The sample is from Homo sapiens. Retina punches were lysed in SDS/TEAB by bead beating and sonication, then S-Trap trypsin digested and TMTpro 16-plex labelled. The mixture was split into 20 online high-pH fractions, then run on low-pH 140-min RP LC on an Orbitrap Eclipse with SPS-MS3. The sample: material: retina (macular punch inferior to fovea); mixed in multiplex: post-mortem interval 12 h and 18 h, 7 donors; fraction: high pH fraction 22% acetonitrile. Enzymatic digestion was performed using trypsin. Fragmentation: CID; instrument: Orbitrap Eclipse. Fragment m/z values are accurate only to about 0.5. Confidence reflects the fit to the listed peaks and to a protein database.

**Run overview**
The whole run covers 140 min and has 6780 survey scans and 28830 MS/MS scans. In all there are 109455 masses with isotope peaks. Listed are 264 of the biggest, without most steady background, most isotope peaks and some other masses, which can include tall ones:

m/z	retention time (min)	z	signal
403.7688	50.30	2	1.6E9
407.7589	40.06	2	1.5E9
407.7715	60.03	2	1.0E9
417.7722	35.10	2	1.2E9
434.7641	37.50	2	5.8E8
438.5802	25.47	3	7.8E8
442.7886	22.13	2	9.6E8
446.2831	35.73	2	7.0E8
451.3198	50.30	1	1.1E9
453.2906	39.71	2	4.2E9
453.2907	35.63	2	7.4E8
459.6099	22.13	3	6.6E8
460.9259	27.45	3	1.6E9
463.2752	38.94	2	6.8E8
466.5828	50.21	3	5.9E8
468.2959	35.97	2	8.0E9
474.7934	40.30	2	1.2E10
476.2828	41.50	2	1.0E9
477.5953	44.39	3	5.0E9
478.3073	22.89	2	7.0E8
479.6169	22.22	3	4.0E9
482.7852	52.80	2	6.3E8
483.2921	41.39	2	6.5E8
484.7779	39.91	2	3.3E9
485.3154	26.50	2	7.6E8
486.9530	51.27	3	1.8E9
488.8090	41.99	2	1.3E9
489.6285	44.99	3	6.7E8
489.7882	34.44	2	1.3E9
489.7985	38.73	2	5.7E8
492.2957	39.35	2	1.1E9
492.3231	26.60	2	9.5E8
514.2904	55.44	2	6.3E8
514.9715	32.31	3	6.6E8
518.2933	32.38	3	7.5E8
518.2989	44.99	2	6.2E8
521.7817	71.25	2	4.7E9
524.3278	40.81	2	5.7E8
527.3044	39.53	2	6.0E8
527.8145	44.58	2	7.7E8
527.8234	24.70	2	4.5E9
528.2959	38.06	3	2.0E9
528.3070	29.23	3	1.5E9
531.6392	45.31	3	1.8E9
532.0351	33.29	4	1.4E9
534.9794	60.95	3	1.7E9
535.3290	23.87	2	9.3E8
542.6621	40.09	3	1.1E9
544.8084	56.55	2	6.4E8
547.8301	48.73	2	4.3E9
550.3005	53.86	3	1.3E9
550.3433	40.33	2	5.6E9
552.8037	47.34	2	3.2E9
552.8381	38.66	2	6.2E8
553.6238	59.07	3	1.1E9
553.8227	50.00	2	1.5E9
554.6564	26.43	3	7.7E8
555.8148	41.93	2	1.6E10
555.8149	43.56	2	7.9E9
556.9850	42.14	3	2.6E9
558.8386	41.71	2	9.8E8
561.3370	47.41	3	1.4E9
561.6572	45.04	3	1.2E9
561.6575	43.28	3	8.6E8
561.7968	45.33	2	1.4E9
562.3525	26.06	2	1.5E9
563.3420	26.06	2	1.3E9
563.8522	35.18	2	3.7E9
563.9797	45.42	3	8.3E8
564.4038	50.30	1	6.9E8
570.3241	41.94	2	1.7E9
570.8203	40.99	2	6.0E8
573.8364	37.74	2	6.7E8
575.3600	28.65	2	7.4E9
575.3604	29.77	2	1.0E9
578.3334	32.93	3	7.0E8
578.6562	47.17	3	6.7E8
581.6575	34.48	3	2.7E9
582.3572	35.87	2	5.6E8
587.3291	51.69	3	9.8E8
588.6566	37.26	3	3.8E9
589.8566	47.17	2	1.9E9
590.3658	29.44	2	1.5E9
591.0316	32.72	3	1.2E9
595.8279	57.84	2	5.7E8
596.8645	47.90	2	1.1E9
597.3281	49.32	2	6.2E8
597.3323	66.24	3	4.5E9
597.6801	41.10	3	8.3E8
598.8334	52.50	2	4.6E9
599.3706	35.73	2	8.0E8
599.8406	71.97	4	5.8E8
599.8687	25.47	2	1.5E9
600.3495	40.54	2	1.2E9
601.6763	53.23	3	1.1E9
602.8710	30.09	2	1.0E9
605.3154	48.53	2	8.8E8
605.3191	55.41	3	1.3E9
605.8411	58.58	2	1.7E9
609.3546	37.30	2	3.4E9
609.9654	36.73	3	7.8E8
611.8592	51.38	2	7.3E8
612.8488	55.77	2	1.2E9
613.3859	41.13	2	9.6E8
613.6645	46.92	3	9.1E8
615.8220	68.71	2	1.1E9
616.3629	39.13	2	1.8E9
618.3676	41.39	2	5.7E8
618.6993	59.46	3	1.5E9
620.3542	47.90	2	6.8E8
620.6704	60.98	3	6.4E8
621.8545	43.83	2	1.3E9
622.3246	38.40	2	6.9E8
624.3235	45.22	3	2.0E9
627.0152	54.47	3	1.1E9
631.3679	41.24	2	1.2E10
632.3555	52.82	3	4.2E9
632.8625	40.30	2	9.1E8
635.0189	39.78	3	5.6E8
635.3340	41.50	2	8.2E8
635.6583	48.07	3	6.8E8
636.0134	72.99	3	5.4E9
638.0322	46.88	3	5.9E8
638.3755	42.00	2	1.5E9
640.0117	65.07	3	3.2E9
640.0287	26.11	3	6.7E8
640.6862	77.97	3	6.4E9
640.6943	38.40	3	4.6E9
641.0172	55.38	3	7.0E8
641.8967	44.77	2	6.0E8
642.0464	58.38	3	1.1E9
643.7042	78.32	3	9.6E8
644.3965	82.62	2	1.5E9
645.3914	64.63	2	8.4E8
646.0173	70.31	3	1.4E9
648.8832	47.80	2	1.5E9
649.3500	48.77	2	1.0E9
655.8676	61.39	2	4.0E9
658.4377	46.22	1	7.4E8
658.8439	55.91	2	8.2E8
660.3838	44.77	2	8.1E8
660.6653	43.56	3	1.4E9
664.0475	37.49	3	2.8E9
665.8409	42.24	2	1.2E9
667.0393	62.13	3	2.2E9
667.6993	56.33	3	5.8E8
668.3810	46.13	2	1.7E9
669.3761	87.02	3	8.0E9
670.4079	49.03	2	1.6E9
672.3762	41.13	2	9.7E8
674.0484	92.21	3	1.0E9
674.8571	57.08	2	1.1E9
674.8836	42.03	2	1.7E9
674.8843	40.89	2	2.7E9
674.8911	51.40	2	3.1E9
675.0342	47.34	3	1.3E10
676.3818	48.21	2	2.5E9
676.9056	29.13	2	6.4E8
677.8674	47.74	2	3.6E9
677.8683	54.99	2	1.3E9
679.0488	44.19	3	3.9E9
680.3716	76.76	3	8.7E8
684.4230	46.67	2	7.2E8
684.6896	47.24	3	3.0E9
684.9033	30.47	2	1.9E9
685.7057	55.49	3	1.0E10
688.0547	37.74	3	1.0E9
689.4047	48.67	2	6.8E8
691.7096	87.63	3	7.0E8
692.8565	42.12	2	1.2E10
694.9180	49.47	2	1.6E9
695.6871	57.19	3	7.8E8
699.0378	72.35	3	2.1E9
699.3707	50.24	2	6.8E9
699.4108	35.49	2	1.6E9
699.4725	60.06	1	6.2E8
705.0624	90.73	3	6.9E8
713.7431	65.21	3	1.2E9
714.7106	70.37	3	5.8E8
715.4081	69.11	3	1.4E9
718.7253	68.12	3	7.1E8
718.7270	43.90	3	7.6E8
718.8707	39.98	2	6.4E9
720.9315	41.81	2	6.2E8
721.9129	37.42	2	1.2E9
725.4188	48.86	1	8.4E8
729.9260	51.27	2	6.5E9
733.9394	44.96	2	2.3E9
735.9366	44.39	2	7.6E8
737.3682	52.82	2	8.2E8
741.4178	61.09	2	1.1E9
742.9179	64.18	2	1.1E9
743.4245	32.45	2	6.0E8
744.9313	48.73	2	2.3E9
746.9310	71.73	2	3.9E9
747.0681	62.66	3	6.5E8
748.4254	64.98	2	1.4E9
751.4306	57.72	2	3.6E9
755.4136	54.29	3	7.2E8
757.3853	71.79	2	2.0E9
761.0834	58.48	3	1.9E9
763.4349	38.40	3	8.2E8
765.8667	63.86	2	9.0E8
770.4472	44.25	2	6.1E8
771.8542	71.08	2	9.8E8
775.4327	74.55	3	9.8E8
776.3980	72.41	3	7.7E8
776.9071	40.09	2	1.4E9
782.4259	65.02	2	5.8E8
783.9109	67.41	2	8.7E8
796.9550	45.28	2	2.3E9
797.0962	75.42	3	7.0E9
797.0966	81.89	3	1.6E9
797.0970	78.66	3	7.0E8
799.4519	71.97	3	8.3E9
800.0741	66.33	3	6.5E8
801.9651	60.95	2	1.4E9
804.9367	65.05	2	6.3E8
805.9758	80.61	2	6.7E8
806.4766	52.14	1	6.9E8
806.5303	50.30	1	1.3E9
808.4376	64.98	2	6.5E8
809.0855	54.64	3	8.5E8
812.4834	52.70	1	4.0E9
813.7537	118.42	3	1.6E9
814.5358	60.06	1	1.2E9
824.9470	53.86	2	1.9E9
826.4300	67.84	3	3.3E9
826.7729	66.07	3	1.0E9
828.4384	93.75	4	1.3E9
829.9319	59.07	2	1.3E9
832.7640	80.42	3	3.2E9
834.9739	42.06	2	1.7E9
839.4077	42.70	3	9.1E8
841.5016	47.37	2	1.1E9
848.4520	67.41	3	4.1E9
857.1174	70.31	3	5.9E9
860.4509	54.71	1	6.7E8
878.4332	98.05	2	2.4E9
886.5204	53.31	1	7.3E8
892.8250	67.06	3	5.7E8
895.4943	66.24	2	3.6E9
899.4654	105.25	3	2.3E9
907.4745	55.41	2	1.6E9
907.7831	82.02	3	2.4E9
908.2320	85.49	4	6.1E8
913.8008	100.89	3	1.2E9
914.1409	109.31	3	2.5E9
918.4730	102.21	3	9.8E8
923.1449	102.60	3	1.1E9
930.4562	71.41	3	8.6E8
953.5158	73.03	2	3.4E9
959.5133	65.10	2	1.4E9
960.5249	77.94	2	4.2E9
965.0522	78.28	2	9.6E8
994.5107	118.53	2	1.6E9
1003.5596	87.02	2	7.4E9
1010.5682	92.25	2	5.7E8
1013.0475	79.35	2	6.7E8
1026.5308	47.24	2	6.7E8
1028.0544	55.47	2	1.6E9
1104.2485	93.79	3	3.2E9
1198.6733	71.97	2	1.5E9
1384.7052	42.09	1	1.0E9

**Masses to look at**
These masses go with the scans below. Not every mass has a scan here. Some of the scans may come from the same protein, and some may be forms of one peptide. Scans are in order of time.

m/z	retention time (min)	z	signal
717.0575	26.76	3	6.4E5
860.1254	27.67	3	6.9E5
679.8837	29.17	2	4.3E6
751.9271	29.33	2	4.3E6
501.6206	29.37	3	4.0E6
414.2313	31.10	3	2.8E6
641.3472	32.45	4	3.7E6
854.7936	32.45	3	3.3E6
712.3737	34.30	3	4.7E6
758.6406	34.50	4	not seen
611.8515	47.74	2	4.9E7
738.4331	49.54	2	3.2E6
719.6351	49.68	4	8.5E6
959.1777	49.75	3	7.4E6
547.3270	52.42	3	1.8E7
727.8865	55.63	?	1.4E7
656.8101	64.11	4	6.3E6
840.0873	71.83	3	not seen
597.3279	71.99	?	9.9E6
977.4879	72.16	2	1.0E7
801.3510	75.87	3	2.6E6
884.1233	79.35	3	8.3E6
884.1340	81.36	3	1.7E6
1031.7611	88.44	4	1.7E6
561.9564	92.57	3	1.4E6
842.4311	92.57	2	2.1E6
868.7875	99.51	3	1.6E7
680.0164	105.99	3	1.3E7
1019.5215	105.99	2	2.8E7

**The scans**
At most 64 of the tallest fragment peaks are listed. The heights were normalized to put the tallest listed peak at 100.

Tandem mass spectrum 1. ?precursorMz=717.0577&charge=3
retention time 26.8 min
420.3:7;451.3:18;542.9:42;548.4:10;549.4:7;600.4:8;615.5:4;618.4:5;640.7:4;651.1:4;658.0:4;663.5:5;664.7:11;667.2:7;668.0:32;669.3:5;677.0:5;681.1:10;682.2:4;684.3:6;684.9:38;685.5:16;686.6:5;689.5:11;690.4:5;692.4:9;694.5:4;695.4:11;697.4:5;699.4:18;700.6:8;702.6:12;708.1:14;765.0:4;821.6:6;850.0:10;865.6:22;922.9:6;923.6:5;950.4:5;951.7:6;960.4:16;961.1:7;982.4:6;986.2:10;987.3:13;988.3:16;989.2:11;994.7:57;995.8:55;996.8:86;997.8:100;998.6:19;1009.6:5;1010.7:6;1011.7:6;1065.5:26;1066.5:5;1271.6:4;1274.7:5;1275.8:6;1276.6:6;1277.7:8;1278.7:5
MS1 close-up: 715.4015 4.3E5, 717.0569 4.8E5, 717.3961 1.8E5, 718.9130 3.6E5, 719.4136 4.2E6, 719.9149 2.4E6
Interpreted peaks: b1 420.3, y1 451.3, y4²⁺ 542.9, y9³⁺ 548.4, y5²⁺ 600.4, y6²⁺ 664.7, b4 692.4, y8²⁺ 765.0, b5 821.6, b10²⁺ 850.0, y10²⁺ or y2-H2O 865.6, b6 950.4, y3 997.8, y3 iso1 998.6, b7 1065.5, b7 iso1 1066.5
ID: (+304.21)-DSNAEEDSNK(+304.21)K(+304.21) (99%)
From: Nipped-B-like protein (NIPBL, Q6KC79)

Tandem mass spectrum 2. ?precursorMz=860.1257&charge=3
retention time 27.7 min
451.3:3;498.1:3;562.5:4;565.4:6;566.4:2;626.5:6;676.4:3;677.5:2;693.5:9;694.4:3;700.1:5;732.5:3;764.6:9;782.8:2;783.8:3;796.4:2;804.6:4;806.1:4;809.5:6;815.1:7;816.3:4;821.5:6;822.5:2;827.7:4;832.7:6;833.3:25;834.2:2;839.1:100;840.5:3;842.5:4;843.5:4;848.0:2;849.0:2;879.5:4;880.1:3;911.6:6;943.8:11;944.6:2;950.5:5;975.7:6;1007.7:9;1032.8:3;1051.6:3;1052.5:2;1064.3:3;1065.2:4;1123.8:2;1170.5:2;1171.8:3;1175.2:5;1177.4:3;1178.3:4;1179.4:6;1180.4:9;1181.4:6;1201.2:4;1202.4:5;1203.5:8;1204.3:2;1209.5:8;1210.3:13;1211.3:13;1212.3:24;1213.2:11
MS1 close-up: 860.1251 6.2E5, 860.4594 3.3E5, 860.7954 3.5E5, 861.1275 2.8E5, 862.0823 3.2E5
Interpreted peaks: y1 451.3, y2 565.4, y2 iso1 566.4, y3-NH3 676.4, y3 693.5, y3 iso1 694.4, b7²⁺ 764.6, y4 821.5, y4 iso1 822.5, b9²⁺ 879.5, b10²⁺ 943.8, y5 950.5, b11²⁺ 1007.7, y6 1051.6, y6 iso1 1052.5, b4 1123.8
ID: (+304.21)-K(+304.21)QEEQM(+15.99)ETEQQNK(+304.21) (99%)
From: PC4 and SFRS1-interacting protein (PSIP1, O75475)

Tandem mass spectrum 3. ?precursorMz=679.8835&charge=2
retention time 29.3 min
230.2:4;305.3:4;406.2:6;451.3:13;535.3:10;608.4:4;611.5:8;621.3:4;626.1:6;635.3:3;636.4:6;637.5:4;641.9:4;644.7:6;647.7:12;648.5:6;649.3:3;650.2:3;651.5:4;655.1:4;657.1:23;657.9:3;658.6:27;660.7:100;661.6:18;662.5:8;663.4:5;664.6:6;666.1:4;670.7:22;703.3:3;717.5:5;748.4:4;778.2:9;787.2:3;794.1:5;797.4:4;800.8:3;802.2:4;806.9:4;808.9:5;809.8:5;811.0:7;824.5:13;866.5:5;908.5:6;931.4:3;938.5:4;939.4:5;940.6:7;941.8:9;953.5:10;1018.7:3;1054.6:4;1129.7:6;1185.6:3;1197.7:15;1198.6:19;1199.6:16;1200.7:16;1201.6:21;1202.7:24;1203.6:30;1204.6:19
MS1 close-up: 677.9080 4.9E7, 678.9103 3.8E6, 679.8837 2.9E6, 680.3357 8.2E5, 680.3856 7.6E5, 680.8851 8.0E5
Interpreted peaks: b1 406.2, y1 451.3, b2 535.3, y2 611.5, a4 621.3, b4 649.3, prec-H2O²⁺ 670.7, b5 748.4, y5 824.5, b6 908.5, y6 953.5
ID: (+304.21)-TEGGVC(+57.02)K(+304.21) (90%)
From: Tripartite motif-containing protein 67 (TRIM67, Q6ZTA4)

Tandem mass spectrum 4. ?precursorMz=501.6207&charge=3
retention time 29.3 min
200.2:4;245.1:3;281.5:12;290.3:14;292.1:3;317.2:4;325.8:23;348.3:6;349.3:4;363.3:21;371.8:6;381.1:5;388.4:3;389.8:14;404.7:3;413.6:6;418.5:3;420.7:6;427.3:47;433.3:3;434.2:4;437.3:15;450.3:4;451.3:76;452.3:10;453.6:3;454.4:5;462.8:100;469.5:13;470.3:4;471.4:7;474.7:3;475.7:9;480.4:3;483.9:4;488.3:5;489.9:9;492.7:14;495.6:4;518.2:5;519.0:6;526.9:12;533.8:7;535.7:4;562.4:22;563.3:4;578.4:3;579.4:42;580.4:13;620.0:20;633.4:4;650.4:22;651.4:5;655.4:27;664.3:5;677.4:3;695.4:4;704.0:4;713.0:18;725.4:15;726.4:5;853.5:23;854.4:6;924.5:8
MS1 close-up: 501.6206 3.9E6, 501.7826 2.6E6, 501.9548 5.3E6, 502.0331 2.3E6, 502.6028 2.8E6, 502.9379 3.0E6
Interpreted peaks: y2²⁺ 290.3, y3²⁺ 325.8, b3²⁺ 363.3, y4²⁺ 389.8, b4²⁺ 427.3, y1 451.3, y1 iso1 452.3, b5²⁺ 462.8, y5²⁺ 471.4, b6²⁺ or y6-H2O²⁺ 526.9, b2 562.4, b2 iso1 563.3, y2 579.4, y2 iso1 580.4, y3-NH3 633.4, y3 650.4, y3 iso1 651.4, b3 725.4, b3 iso1 726.4, b4 853.5, b4 iso1 854.4, b5 924.5
ID: (+304.21)-QEYQAQK(+304.21) (99%)
From: Small ribosomal subunit protein mS27 (MRPS27, Q92552)

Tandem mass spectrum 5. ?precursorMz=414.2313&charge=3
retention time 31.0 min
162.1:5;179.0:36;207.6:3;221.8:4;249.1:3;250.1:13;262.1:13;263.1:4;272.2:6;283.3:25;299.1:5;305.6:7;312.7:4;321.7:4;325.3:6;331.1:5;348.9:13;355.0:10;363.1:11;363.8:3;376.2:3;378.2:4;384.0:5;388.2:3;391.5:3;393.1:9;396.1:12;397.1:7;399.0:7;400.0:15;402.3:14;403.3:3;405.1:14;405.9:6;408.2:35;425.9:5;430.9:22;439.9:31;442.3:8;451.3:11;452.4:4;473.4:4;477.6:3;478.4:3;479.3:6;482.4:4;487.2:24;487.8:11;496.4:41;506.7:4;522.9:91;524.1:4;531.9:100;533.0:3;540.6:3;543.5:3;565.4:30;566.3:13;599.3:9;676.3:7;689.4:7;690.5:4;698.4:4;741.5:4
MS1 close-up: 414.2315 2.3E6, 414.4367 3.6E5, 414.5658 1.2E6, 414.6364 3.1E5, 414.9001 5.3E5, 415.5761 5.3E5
Interpreted peaks: y1 179.0, y2 250.1, b7³⁺ 355.0, y3 363.1, prec-H2O³⁺ 408.2, b5-H2O²⁺ 430.9, b5²⁺ 439.9, b1 442.3, b6²⁺ 496.4, b7-H2O²⁺ 522.9, b7²⁺ 531.9, y5 599.3, y6 698.4, b4 741.5
ID: (+304.21)-HTVVHLAC(+57.02) (99%)
From: Very-long-chain enoyl-CoA reductase (TECR, Q9NZ01)

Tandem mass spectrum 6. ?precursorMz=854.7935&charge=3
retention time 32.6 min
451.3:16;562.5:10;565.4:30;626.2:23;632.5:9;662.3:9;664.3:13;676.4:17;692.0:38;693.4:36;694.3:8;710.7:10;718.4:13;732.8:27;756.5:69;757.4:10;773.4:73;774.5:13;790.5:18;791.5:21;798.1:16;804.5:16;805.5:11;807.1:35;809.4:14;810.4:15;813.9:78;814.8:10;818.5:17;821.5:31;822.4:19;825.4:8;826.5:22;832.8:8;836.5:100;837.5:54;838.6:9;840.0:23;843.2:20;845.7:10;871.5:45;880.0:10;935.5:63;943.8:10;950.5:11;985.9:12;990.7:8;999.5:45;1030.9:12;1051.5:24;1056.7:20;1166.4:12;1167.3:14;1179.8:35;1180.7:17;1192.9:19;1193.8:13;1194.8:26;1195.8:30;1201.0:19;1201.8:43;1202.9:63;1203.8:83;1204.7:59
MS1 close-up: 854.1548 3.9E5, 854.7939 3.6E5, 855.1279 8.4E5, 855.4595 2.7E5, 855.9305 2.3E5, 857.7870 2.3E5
Against scan 2, this peptide measures about 16.00 Da lighter. Recurring here: that scan's y1, y2, y3, y4, y5 and y6. Moved by the same mass, divided by the ion's charge: scan 2's b7²⁺ to 756.5, b9²⁺ to 871.5, b10²⁺ to 935.5, b11²⁺ to 999.5.
Interpreted peaks: y1 451.3, b4²⁺ 562.5, y2 565.4, y3-NH3 676.4, b6²⁺ 692.0, y3 693.4, y3 iso1 694.3, b7²⁺ 756.5, b8-H2O²⁺ 798.1, y4-NH3 804.5, y4-NH3 iso1 805.5, b8²⁺ 807.1, y4 821.5, y4 iso1 822.4, b9²⁺ 871.5, b10²⁺ 935.5, y5 950.5, b11-H2O²⁺ 990.7, b11²⁺ 999.5, y6 1051.5, b12²⁺ 1056.7
ID: (+304.21)-K(+304.21)QEEQMETEQQNK(+304.21) (99%)
From: PC4 and SFRS1-interacting protein (PSIP1, O75475)

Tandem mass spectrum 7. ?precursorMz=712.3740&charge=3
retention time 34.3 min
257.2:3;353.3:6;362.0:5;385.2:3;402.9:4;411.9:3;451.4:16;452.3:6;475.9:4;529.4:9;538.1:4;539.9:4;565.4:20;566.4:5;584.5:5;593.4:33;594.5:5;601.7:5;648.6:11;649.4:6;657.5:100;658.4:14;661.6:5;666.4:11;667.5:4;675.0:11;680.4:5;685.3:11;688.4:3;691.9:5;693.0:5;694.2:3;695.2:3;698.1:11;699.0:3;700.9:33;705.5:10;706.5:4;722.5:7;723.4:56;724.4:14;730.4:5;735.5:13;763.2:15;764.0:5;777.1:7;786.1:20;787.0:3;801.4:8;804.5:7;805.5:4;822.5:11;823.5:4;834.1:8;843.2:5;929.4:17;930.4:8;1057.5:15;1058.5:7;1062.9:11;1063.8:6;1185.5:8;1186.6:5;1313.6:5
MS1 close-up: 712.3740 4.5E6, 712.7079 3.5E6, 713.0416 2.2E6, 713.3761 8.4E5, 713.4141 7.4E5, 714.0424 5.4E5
Interpreted peaks: y5²⁺ 411.9, y1 451.4, y6²⁺ 475.9, b6²⁺ 529.4, y7²⁺ 539.9, y2 565.4, y2 iso1 566.4, b7²⁺ 593.4, b8²⁺ 657.5, y3 666.4, y3 iso1 667.5, b9-H2O²⁺ 698.1, y4-H2O 705.5, y4 723.4, y4 iso1 724.4, b3 730.4, b10²⁺ 735.5, b11²⁺ 786.1, b4 801.4, y5-H2O 804.5, y5 822.5, y5 iso1 823.5, b12-H2O²⁺ or y12-NH3²⁺ 834.1, b5 929.4, b5 iso1 930.4, b6 1057.5, b6 iso1 1058.5, b7 1185.5, b7 iso1 1186.6, b8 1313.6
ID: (+304.21)-M(+15.99)YDAQQQQVGTNK(+304.21) (99%)
From: Prolow-density lipoprotein receptor-related protein 1 (LRP1, Q07954)

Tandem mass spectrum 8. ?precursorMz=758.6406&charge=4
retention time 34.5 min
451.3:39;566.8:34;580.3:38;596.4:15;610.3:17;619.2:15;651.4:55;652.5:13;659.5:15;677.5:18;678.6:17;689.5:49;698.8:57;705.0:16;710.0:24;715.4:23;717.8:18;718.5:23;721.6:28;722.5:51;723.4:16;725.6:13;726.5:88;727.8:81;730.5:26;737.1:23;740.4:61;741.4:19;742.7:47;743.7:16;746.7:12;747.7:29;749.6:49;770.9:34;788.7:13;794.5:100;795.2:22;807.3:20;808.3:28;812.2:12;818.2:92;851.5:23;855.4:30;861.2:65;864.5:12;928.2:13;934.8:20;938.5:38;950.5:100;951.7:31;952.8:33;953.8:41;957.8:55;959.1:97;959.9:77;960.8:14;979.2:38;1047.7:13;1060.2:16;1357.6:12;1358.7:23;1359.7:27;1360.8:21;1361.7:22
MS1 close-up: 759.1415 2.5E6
Interpreted peaks: y1 451.3, y8²⁺ 566.8, y2 580.3, b3 610.3, y3 651.4, y3 iso1 652.5, b15³⁺ 698.8, y12²⁺ 710.0, y4 722.5, y4 iso1 723.4, b16³⁺ 727.8, b17³⁺ 770.9, b5 794.5, y18³⁺ 808.3, b19³⁺ 818.2, y5 851.5, b20³⁺ 861.2, b11²⁺ 864.5, y6 938.5, b13²⁺ 950.5, b14²⁺ 979.2, b15²⁺ 1047.7, y11 1361.7
ID: (+304.21)-YAAPSK(+304.21)EEEGGGDGHSEAAEK(+304.21) (99%)
From: TELO2-interacting protein 2 (TTI2, Q6NXR4)

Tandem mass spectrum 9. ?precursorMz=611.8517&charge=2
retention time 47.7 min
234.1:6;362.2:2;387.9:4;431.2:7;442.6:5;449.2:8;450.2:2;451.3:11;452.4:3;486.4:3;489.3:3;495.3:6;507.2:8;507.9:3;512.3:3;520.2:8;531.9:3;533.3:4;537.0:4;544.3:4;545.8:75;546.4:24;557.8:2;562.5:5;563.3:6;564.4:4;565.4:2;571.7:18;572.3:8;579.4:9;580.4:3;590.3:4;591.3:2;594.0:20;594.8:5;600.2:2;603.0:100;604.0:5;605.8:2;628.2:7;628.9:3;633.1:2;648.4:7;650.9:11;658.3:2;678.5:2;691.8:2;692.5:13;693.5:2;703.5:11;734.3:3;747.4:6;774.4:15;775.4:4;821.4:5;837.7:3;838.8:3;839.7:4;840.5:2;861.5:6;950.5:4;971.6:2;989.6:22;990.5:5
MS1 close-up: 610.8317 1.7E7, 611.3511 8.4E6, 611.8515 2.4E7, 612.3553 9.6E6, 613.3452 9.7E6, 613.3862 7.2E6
Interpreted peaks: y2 234.1, y3 362.2, y4-H2O 431.2, y4 449.2, y4 iso1 450.2, b2 489.3, y5 520.2, b3-H2O 572.3, b3 590.3, prec-H2O²⁺ 603.0, b4 703.5, y7 734.3, b5 774.4, b5 iso1 775.4, b6 861.5, b7-H2O 971.6, b7 989.6, b7 iso1 990.5
ID: (+304.21)-AITIASQTN (99%)
From: Dihydropyrimidinase-related protein 3 (DPYSL3, Q14195)

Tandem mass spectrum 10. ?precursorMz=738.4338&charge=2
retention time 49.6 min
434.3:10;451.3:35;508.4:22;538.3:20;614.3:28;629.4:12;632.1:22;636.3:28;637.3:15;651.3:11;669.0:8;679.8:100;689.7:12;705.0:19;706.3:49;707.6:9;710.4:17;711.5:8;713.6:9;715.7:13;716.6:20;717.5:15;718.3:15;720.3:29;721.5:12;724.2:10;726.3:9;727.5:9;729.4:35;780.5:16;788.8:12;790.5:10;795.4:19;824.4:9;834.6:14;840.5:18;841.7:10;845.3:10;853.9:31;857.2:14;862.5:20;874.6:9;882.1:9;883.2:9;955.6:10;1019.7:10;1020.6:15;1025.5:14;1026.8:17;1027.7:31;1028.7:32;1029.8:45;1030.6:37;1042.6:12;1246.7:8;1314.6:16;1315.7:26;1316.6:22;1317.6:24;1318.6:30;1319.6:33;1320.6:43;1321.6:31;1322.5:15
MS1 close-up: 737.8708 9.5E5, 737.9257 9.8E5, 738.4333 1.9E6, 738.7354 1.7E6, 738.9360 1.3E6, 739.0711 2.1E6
Interpreted peaks: b1 434.3, y1 451.3, y2 614.3, b3 636.3, b3 iso1 637.3, y3-NH3 710.4, y3-NH3 iso1 711.5, prec-H2O²⁺ 729.4, y4 840.5, y4 iso1 841.7, b5 862.5, y5 955.6, b6 1025.5, y6 1042.6
ID: (+304.21)-ESDIIYK(+304.21) (90%)
From: Nipped-B-like protein (NIPBL, Q6KC79)

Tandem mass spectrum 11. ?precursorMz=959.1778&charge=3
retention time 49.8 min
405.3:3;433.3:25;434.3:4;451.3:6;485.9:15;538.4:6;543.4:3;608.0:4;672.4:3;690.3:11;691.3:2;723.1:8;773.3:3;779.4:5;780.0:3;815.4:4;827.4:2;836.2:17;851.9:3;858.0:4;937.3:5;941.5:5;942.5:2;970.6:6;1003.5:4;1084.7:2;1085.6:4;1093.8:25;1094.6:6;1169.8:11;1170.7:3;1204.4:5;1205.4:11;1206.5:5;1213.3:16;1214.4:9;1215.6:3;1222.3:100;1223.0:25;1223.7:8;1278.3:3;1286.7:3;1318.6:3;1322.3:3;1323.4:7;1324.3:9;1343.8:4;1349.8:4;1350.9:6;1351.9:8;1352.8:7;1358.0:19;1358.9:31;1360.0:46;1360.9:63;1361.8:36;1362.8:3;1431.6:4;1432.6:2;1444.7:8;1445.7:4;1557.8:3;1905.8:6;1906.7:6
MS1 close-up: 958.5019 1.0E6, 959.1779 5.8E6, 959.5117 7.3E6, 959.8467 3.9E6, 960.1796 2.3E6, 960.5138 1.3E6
Interpreted peaks: b1 or y1-H2O 433.3, y1 451.3, y3²⁺ 485.9, y2 538.4, y4²⁺ 543.4, y5²⁺ 608.0, b3 690.3, b3 iso1 691.3, y7²⁺ 723.1, y8²⁺ 779.4, y9²⁺ 836.2, y3 970.6, b6 1003.5, y4 1085.6, y14²⁺ 1093.8, b15²⁺ 1169.8, b8 1205.4, b8 iso1 1206.5, b16²⁺ or y16-H2O²⁺ 1213.3, y16²⁺ 1222.3, b9 1318.6, y6 1343.8, b10 1431.6, b10 iso1 1432.6, y7 1444.7, y7 iso1 1445.7, y8 1557.8, b14 1905.8, b14 iso1 1906.7
ID: (+304.21)-QPC(+57.02)PSESDIITEEDK(+304.21)SK(+304.21) (99%)
From: PC4 and SFRS1-interacting protein (PSIP1, O75475)

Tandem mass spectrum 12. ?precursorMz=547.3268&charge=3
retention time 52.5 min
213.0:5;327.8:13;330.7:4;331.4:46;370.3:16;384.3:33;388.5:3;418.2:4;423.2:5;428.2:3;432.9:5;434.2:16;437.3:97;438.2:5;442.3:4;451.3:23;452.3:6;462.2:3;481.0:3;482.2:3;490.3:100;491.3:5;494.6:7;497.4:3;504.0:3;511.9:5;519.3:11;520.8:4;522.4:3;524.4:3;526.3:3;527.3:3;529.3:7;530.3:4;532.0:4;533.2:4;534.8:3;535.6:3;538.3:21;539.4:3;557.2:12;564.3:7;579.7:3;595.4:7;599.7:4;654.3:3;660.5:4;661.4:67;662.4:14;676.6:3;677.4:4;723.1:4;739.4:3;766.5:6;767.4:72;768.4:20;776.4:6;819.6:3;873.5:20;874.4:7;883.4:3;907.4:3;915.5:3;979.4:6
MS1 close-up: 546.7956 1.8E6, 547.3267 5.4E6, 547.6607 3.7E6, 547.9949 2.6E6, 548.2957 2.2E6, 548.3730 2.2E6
Interpreted peaks: b3²⁺ 327.8, y3²⁺ 331.4, b4²⁺ 384.3, y1-NH3 434.2, y5²⁺ 437.3, b1 442.3, y1 451.3, y1 iso1 452.3, b6²⁺ 490.3, a2 529.3, b2 557.2, y2 564.3, b8²⁺ 595.4, b3 654.3, y3 661.4, y3 iso1 662.4, b4 767.4, b4 iso1 768.4, y4 776.4, y5 873.5, y5 iso1 874.4, b6 979.4
ID: (+304.21)-HDPLPDPLK(+304.21) (99%)
From: Microtubule-associated protein 1S (MAP1S, Q66K74)

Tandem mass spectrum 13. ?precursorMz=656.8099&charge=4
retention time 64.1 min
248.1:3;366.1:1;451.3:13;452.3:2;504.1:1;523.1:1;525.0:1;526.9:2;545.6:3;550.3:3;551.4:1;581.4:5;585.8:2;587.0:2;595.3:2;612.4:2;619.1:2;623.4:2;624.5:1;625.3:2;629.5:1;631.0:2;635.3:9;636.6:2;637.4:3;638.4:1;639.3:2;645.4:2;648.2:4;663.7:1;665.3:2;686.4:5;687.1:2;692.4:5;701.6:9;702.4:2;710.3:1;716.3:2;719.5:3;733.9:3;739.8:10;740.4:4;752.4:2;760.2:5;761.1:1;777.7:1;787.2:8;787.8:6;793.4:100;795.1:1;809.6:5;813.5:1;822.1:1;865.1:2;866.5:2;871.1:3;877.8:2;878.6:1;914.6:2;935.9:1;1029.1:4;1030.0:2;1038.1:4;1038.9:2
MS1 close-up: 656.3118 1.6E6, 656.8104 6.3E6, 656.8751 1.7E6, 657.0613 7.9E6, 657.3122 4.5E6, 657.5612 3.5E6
Interpreted peaks: b2 248.1, y1 451.3, y1 iso1 452.3, y2 550.3, y2 iso1 551.4, y7²⁺ 595.3, y3 637.4, y3 iso1 638.4, y15³⁺ 701.6, y16³⁺ 739.8, y10²⁺ 760.2, b13²⁺ or y17-H2O³⁺ 787.2, y17³⁺ 793.4, y11²⁺ 809.6, y5 866.5, b17-H2O²⁺ 1029.1, b17²⁺ 1038.1
ID: SC(+57.02)C(+57.02)DYALHVDITHWNDSVK(+304.21) (99%)
From: Dihydropyrimidinase-related protein 3 (DPYSL3, Q14195)

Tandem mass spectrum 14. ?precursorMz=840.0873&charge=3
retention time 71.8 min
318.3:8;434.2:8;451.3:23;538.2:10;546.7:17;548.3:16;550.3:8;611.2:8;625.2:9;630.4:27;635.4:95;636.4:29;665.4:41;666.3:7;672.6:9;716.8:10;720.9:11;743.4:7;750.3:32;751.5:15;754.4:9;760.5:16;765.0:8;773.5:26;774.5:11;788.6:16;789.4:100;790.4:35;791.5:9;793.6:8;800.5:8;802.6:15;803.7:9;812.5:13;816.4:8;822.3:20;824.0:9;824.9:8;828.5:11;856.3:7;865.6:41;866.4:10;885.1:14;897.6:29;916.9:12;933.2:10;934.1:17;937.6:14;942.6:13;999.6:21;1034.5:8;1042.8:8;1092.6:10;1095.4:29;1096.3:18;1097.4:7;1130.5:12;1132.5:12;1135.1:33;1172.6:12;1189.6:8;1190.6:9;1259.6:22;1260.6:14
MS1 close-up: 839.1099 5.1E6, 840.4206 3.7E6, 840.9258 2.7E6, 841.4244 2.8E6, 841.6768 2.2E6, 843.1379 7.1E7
Interpreted peaks: y3²⁺ 318.3, b1 434.2, y1 451.3, y2 538.2, y8²⁺ or b9²⁺ 630.4, y3 635.4, y3 iso1 636.4, y4 750.3, y4 iso1 751.5, y10²⁺ 760.5, b5 789.4, b5 iso1 790.4, b12-H2O²⁺ 802.6, y12-H2O²⁺ 856.3, y12²⁺ 865.6, b13²⁺ 885.1, y5 897.6, b14²⁺ 942.6, b7 999.6, y16²⁺ 1042.8, b8 1130.5, y7 1172.6, y8 or b9 1259.6
ID: (+304.21)-EANGLPIMESN(+0.98)C(+57.02)FDPSK(+304.21) (98%)
From: NADH dehydrogenase [ubiquinone] 1 beta subcomplex subunit 11, mitochondrial (NDUFB11, Q9NX14)

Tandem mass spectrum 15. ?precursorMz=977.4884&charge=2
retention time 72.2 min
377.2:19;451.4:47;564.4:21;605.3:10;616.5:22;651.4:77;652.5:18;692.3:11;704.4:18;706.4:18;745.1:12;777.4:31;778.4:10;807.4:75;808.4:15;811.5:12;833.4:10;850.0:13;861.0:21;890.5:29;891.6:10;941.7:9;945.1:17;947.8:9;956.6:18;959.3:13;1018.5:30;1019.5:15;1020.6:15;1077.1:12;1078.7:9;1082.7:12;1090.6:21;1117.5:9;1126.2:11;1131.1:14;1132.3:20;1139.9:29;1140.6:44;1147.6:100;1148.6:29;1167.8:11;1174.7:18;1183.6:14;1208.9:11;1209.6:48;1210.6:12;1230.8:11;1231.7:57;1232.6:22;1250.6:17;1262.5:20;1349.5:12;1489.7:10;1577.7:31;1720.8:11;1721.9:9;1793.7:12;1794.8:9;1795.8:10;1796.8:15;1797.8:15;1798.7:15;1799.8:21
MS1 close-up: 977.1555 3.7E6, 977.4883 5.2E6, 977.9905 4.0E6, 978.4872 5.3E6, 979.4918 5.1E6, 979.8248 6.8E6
Interpreted peaks: y3 377.2, y5 605.3, b3 692.3, y6 704.4, b4 807.4, b4 iso1 808.4, y7 833.4, y10 1090.6, y11 1147.6, y11 iso1 1148.6, b9 1250.6, y12 1262.5, b10 1349.5, y14 1489.7, b12 1577.7
ID: (+304.21)-C(+57.02)NLDGSGLEVIDAMR (99%)
From: Prolow-density lipoprotein receptor-related protein 1 (LRP1, Q07954)

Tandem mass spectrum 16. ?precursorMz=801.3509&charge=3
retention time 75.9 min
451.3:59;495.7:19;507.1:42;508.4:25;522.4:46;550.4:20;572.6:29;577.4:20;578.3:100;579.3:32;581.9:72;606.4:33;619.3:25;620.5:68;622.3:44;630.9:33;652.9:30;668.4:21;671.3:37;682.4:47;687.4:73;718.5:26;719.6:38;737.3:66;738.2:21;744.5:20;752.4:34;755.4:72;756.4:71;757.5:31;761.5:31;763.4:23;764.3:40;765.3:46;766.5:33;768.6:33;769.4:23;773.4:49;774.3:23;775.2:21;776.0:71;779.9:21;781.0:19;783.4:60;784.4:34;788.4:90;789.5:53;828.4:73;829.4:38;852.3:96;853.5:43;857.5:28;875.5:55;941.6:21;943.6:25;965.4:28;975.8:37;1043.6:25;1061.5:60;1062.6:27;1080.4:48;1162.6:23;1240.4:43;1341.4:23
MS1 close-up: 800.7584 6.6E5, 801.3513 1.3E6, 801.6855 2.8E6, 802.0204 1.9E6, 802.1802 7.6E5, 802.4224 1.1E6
Interpreted peaks: y4 507.1, a2 550.4, b2 578.3, b2 iso1 579.3, y5 622.3, b8-H2O²⁺ 652.9, y11²⁺ 671.3, b9²⁺ 719.6, y6 737.3, y6 iso1 738.2, y12²⁺ 764.3, b10²⁺ 776.0, b4 788.4, b4 iso1 789.5, y7 852.3, y7 iso1 853.5, b5-H2O 857.5, b5 875.5, y8 965.4, b6-H2O 1043.6, b6 1061.5, b6 iso1 1062.6, y9 1080.4, b7 1162.6, y10 1240.4, y11 1341.4
ID: (+304.21)-C(+57.02)IPISWTC(+57.02)DLDDDC(+57.02)GDR (99%)
From: Prolow-density lipoprotein receptor-related protein 1 (LRP1, Q07954)

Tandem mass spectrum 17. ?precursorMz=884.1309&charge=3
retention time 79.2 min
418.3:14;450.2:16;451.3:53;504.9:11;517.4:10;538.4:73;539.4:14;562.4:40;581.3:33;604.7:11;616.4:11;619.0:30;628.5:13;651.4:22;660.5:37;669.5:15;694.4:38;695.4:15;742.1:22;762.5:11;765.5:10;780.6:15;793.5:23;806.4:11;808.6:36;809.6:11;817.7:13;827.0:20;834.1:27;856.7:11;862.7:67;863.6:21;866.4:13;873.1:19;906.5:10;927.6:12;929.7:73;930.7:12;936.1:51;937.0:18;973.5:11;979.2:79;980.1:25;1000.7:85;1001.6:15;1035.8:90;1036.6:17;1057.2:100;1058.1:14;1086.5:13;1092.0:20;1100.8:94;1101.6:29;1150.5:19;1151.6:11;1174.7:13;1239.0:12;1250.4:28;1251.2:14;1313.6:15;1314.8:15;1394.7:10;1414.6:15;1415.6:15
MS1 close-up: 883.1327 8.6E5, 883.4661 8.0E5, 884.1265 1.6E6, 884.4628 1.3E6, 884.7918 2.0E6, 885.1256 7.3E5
Interpreted peaks: y1 451.3, y2 538.4, y2 iso1 539.4, y8²⁺ 628.5, y3 651.4, b11²⁺ or y4-H2O 762.5, y4 780.6, b12²⁺ 827.0, b13²⁺ 862.7, y5 927.6, b14²⁺ 936.1, b15²⁺ 1000.7, b16²⁺ 1057.2, b17²⁺ 1100.8
ID: (+304.21)-GIVDQSQ(+0.98)QAYQEAFEISK(+304.21) (45%); else (+304.21)-GIVDQ(+0.98)SQQAYQEAFEISK(+304.21) (20%); else (+304.21)-GIVDQSQQAYQ(+0.98)EAFEISK(+304.21) (15%); else (+304.21)-IPIHNEDITYDELVLMM(+15.99)QR (5%)
From: 14-3-3 protein zeta/delta (YWHAZ, P63104), if the peptide is right

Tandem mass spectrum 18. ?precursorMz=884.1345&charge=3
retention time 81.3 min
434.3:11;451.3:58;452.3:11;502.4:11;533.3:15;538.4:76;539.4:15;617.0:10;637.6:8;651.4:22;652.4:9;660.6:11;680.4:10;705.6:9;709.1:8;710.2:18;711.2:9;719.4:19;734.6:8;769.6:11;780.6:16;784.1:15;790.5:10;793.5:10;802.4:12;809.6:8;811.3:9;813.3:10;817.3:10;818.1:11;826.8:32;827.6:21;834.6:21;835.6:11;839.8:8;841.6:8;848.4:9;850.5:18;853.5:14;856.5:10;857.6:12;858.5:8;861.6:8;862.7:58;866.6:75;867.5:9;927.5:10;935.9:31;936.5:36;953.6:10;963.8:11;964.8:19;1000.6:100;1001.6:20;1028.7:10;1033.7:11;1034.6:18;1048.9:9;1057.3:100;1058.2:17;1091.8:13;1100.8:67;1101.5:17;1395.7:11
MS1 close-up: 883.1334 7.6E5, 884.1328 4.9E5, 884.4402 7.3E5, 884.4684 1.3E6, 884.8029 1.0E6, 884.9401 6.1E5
Interpreted peaks: y1-NH3 434.3, y1 451.3, y1 iso1 452.3, y2 538.4, y2 iso1 539.4, b9²⁺ 617.0, y3 651.4, y3 iso1 652.4, y9²⁺ 710.2, y4 780.6, y11²⁺ 809.6, b5 817.3, b12-H2O²⁺ 818.1, b12²⁺ 826.8, b13-H2O²⁺ 853.5, b13²⁺ 862.7, y5 927.5, b14²⁺ 935.9, b15²⁺ 1000.6, b7 1033.7, b16²⁺ 1057.3, b17²⁺ 1100.8, b10 1395.7
ID: (+304.21)-GIVDQSQ(+0.98)QAYQEAFEISK(+304.21) (55%); else (+304.21)-GIVDQ(+0.98)SQQAYQEAFEISK(+304.21) (20%); else (+304.21)-GIVDQSQQ(+0.98)AYQEAFEISK(+304.21) (10%)
These differ only in where the modification sits.
From: 14-3-3 protein zeta/delta (YWHAZ, P63104)

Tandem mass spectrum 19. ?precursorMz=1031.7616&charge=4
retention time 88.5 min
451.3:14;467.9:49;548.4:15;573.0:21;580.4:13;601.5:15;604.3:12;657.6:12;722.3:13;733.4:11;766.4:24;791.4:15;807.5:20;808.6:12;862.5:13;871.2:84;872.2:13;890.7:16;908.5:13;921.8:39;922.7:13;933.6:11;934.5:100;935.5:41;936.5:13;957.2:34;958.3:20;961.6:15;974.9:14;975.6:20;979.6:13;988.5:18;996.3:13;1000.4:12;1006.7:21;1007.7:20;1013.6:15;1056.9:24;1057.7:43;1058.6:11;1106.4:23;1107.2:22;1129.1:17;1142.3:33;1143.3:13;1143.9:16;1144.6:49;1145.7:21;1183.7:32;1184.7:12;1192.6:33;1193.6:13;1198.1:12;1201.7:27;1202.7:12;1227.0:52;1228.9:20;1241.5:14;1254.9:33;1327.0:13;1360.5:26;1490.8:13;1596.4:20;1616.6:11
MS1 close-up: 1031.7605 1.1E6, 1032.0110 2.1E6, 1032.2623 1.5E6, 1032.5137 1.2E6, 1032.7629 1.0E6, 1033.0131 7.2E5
Interpreted peaks: y1 451.3, y6²⁺ 467.9, y8²⁺ 573.0, y2 580.4, y9²⁺ 601.5, b4 722.3, y4 766.4, b5-H3PO4 791.4, y14²⁺ or b5-H2O 871.2, y15²⁺ 921.8, y6 934.5, y6 iso1 935.5, y16²⁺ 957.2, b17²⁺ 1000.4, y17²⁺ 1006.7, b18²⁺ 1056.9, b19²⁺ 1106.4, b20²⁺ 1142.3, y8 1144.6, y8 iso1 1145.7, b21-H2O²⁺ or y9-H2O 1183.7, b21²⁺ 1192.6, y9 1201.7, y9 iso1 1202.7, b9 1241.5, y22²⁺ 1254.9, y24²⁺ 1327.0, b13 1616.6
ID: (+304.21)-C(+57.02)GEAS(+79.97)PPSAAC(+57.02)GSPASQLVATPSLELGPIPAGEEK(+304.21) (65%); else (+304.21)-C(+57.02)GEASPPSAAC(+57.02)GS(+79.97)PASQLVATPSLELGPIPAGEEK(+304.21) (15%); else (+304.21)-C(+57.02)GEASPPS(+79.97)AAC(+57.02)GSPASQLVATPSLELGPIPAGEEK(+304.21) (5%)
These differ only in where the modification sits.
From: Microtubule-associated protein 1S (MAP1S, Q66K74)

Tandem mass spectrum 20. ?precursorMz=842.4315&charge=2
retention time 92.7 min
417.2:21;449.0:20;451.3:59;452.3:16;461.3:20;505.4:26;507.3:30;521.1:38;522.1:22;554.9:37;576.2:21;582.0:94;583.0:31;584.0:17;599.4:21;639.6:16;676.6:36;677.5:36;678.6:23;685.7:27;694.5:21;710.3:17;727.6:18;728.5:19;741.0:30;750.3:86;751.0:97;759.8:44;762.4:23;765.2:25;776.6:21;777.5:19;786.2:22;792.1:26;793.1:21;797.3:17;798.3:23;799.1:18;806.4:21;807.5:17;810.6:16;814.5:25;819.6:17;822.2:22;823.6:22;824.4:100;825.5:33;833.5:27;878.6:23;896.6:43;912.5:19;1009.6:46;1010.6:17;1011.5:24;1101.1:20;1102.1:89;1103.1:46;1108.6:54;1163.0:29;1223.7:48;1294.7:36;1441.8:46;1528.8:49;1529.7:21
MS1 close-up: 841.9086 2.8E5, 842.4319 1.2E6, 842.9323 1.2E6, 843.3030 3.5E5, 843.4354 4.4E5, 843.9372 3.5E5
Interpreted peaks: y4 461.3, y5 576.2, b3 710.3, b4 797.3, prec-H2O²⁺ 833.5, b5-H2O 878.6, b5 896.6, b6 1009.6, b6 iso1 1010.6, b7 1108.6, b8 1223.7, b9 1294.7, b10 1441.8, b11 1528.8, b11 iso1 1529.7
ID: (+304.21)-EFESVLVDAFSH (98%)
From: Regulation of nuclear pre-mRNA domain-containing protein 1B (RPRD1B, Q9NQG5)

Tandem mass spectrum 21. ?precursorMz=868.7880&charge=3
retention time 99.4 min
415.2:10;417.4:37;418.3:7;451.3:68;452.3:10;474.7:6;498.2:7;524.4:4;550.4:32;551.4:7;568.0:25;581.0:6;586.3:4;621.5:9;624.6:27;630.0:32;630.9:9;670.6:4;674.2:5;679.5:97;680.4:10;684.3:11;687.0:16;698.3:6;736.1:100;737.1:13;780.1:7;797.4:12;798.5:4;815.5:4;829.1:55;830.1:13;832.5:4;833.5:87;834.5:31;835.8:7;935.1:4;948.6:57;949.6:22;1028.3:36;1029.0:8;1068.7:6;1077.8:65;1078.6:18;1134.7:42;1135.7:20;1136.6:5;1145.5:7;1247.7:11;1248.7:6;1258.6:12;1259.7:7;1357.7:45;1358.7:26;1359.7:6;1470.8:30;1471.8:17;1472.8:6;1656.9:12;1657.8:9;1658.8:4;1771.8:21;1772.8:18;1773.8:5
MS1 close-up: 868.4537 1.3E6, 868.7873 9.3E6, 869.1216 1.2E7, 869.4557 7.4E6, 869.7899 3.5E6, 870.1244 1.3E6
Interpreted peaks: y5²⁺ 417.4, b1 418.3, y1 451.3, y1 iso1 452.3, y6²⁺ 474.7, b8-H3PO4²⁺ 524.4, y2 550.4, y2 iso1 551.4, y7²⁺ 568.0, b9-H3PO4²⁺ 581.0, b3-H3PO4 586.3, y3 621.5, y8²⁺ 624.6, b9²⁺ 630.0, y9²⁺ 674.2, b10²⁺ 679.5, b3 684.3, b11-H3PO4²⁺ 687.0, b11²⁺ 736.1, b12-H3PO4²⁺ 780.1, y5-H2O 815.5, b12²⁺ 829.1, y5 833.5, y5 iso1 834.5, b14²⁺ 935.1, y6 948.6, y6 iso1 949.6, b16²⁺ 1028.3, b17-H3PO4²⁺ 1029.0, b17-H2O²⁺ 1068.7, b17²⁺ 1077.8, y7 1134.7, y7 iso1 1135.7, b8 1145.5, y8 1247.7, y8 iso1 1248.7, b9 1258.6, b10 1357.7, b10 iso1 1358.7, b11 1470.8, b11 iso1 1471.8, b12 1656.9, b12 iso1 1657.8, b13 1771.8, b13 iso1 1772.8
ID: (+304.21)-IS(+79.97)VGSDSDLVIWDPDAVK(+304.21) (55%); else (+304.21)-ISVGS(+79.97)DSDLVIWDPDAVK(+304.21) (30%); else (+304.21)-ISVGSDS(+79.97)DLVIWDPDAVK(+304.21) (15%)
These differ only in where the modification sits.
From: Dihydropyrimidinase-related protein 3 (DPYSL3, Q14195)

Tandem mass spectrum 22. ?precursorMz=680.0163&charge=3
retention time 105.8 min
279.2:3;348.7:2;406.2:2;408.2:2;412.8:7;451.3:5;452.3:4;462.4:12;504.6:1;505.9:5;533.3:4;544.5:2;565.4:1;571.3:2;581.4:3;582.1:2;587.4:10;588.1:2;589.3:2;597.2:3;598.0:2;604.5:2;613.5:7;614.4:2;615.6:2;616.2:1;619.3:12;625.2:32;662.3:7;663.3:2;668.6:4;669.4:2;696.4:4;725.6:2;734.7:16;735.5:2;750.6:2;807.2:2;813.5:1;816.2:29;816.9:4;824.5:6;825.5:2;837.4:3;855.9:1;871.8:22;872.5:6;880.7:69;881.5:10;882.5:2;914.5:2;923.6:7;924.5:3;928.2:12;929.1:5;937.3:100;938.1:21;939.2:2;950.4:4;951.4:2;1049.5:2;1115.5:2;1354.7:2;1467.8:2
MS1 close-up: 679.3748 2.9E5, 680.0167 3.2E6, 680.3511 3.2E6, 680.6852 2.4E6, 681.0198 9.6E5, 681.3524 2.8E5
Interpreted peaks: y2 279.2, b5²⁺ 462.4, b2 533.3, b8²⁺ 613.5, b3 696.4, b10-H2O²⁺ 725.6, b10²⁺ 734.7, b11²⁺ 816.2, b4 824.5, b4 iso1 825.5, b12-H2O²⁺ 871.8, b12²⁺ 880.7, y7 914.5, b5 923.6, b5 iso1 924.5, b13-H2O²⁺ 928.2, b13²⁺ 937.3, y9 1115.5, b9 1354.7, b10 1467.8
ID: (+304.21)-DLYQVSNTELYEIF (90%)
From: Dihydropyrimidinase-related protein 3 (DPYSL3, Q14195)

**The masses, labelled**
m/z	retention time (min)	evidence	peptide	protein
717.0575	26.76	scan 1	(+304.21)-DSNAEEDSNK(+304.21)K(+304.21)	NIPBL
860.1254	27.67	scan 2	(+304.21)-K(+304.21)QEEQM(+15.99)ETEQQNK(+304.21)	PSIP1
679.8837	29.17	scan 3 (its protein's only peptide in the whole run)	(+304.21)-TEGGVC(+57.02)K(+304.21)	TRIM67 (rests on one peptide)
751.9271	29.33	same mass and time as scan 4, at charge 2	(+304.21)-QEYQAQK(+304.21)	MRPS27
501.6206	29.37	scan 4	(+304.21)-QEYQAQK(+304.21)	MRPS27
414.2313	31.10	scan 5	(+304.21)-HTVVHLAC(+57.02)	TECR
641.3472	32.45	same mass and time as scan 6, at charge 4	(+304.21)-K(+304.21)QEEQMETEQQNK(+304.21)	PSIP1
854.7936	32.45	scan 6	(+304.21)-K(+304.21)QEEQMETEQQNK(+304.21)	PSIP1
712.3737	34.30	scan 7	(+304.21)-M(+15.99)YDAQQQQVGTNK(+304.21)	LRP1
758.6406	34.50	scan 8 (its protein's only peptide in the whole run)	(+304.21)-YAAPSK(+304.21)EEEGGGDGHSEAAEK(+304.21)	TTI2 (rests on one peptide)
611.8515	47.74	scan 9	(+304.21)-AITIASQTN	DPYSL3
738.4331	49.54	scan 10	(+304.21)-ESDIIYK(+304.21)	NIPBL
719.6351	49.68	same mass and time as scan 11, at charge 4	(+304.21)-QPC(+57.02)PSESDIITEEDK(+304.21)SK(+304.21)	PSIP1
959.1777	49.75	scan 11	(+304.21)-QPC(+57.02)PSESDIITEEDK(+304.21)SK(+304.21)	PSIP1
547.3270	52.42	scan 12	(+304.21)-HDPLPDPLK(+304.21)	MAP1S
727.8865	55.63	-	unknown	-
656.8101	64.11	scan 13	SC(+57.02)C(+57.02)DYALHVDITHWNDSVK(+304.21)	DPYSL3
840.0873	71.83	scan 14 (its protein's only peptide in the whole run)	(+304.21)-EANGLPIMESN(+0.98)C(+57.02)FDPSK(+304.21)	NDUFB11 (rests on one peptide)
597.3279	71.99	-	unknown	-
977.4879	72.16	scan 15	(+304.21)-C(+57.02)NLDGSGLEVIDAMR	LRP1
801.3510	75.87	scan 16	(+304.21)-C(+57.02)IPISWTC(+57.02)DLDDDC(+57.02)GDR	LRP1
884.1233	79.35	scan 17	(+304.21)-GIVDQSQ(+0.98)QAYQEAFEISK(+304.21) (only a guess)	YWHAZ, if the peptide is right
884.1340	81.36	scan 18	(+304.21)-GIVDQSQ(+0.98)QAYQEAFEISK(+304.21) (site uncertain)	YWHAZ
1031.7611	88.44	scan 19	(+304.21)-C(+57.02)GEAS(+79.97)PPSAAC(+57.02)GSPASQLVATPSLELGPIPAGEEK(+304.21) (site uncertain)	MAP1S
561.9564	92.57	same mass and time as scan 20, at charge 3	(+304.21)-EFESVLVDAFSH	RPRD1B
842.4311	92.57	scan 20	(+304.21)-EFESVLVDAFSH	RPRD1B
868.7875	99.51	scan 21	(+304.21)-IS(+79.97)VGSDSDLVIWDPDAVK(+304.21) (site uncertain)	DPYSL3
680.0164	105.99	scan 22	(+304.21)-DLYQVSNTELYEIF	DPYSL3
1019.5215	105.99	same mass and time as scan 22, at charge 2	(+304.21)-DLYQVSNTELYEIF	DPYSL3

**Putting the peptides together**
- Scans 1 and 10: 2 peptides of Nipped-B-like protein (NIPBL, Q6KC79). These scans cover residues 1510-1520 and 2768-2774 of its 2804 residues.
- Scans 2, 6 and 11: 2 peptides of PC4 and SFRS1-interacting protein (PSIP1, O75475). These scans cover residues 202-218 and 317-329 of its 530 residues.
- Scans 7, 15 and 16: 3 peptides of Prolow-density lipoprotein receptor-related protein 1 (LRP1, Q07954). These scans cover residues 794-806, 948-964 and 1769-1783 of its 4544 residues.
- Scans 9, 13, 21 and 22: 4 peptides of Dihydropyrimidinase-related protein 3 (DPYSL3, Q14195). These scans cover residues 131-149, 172-185, 239-247 and 401-418 of its 570 residues.
- Scans 12 and 19: 2 peptides of Microtubule-associated protein 1S (MAP1S, Q66K74). These scans cover residues 588-622 and 821-829 of its 1059 residues.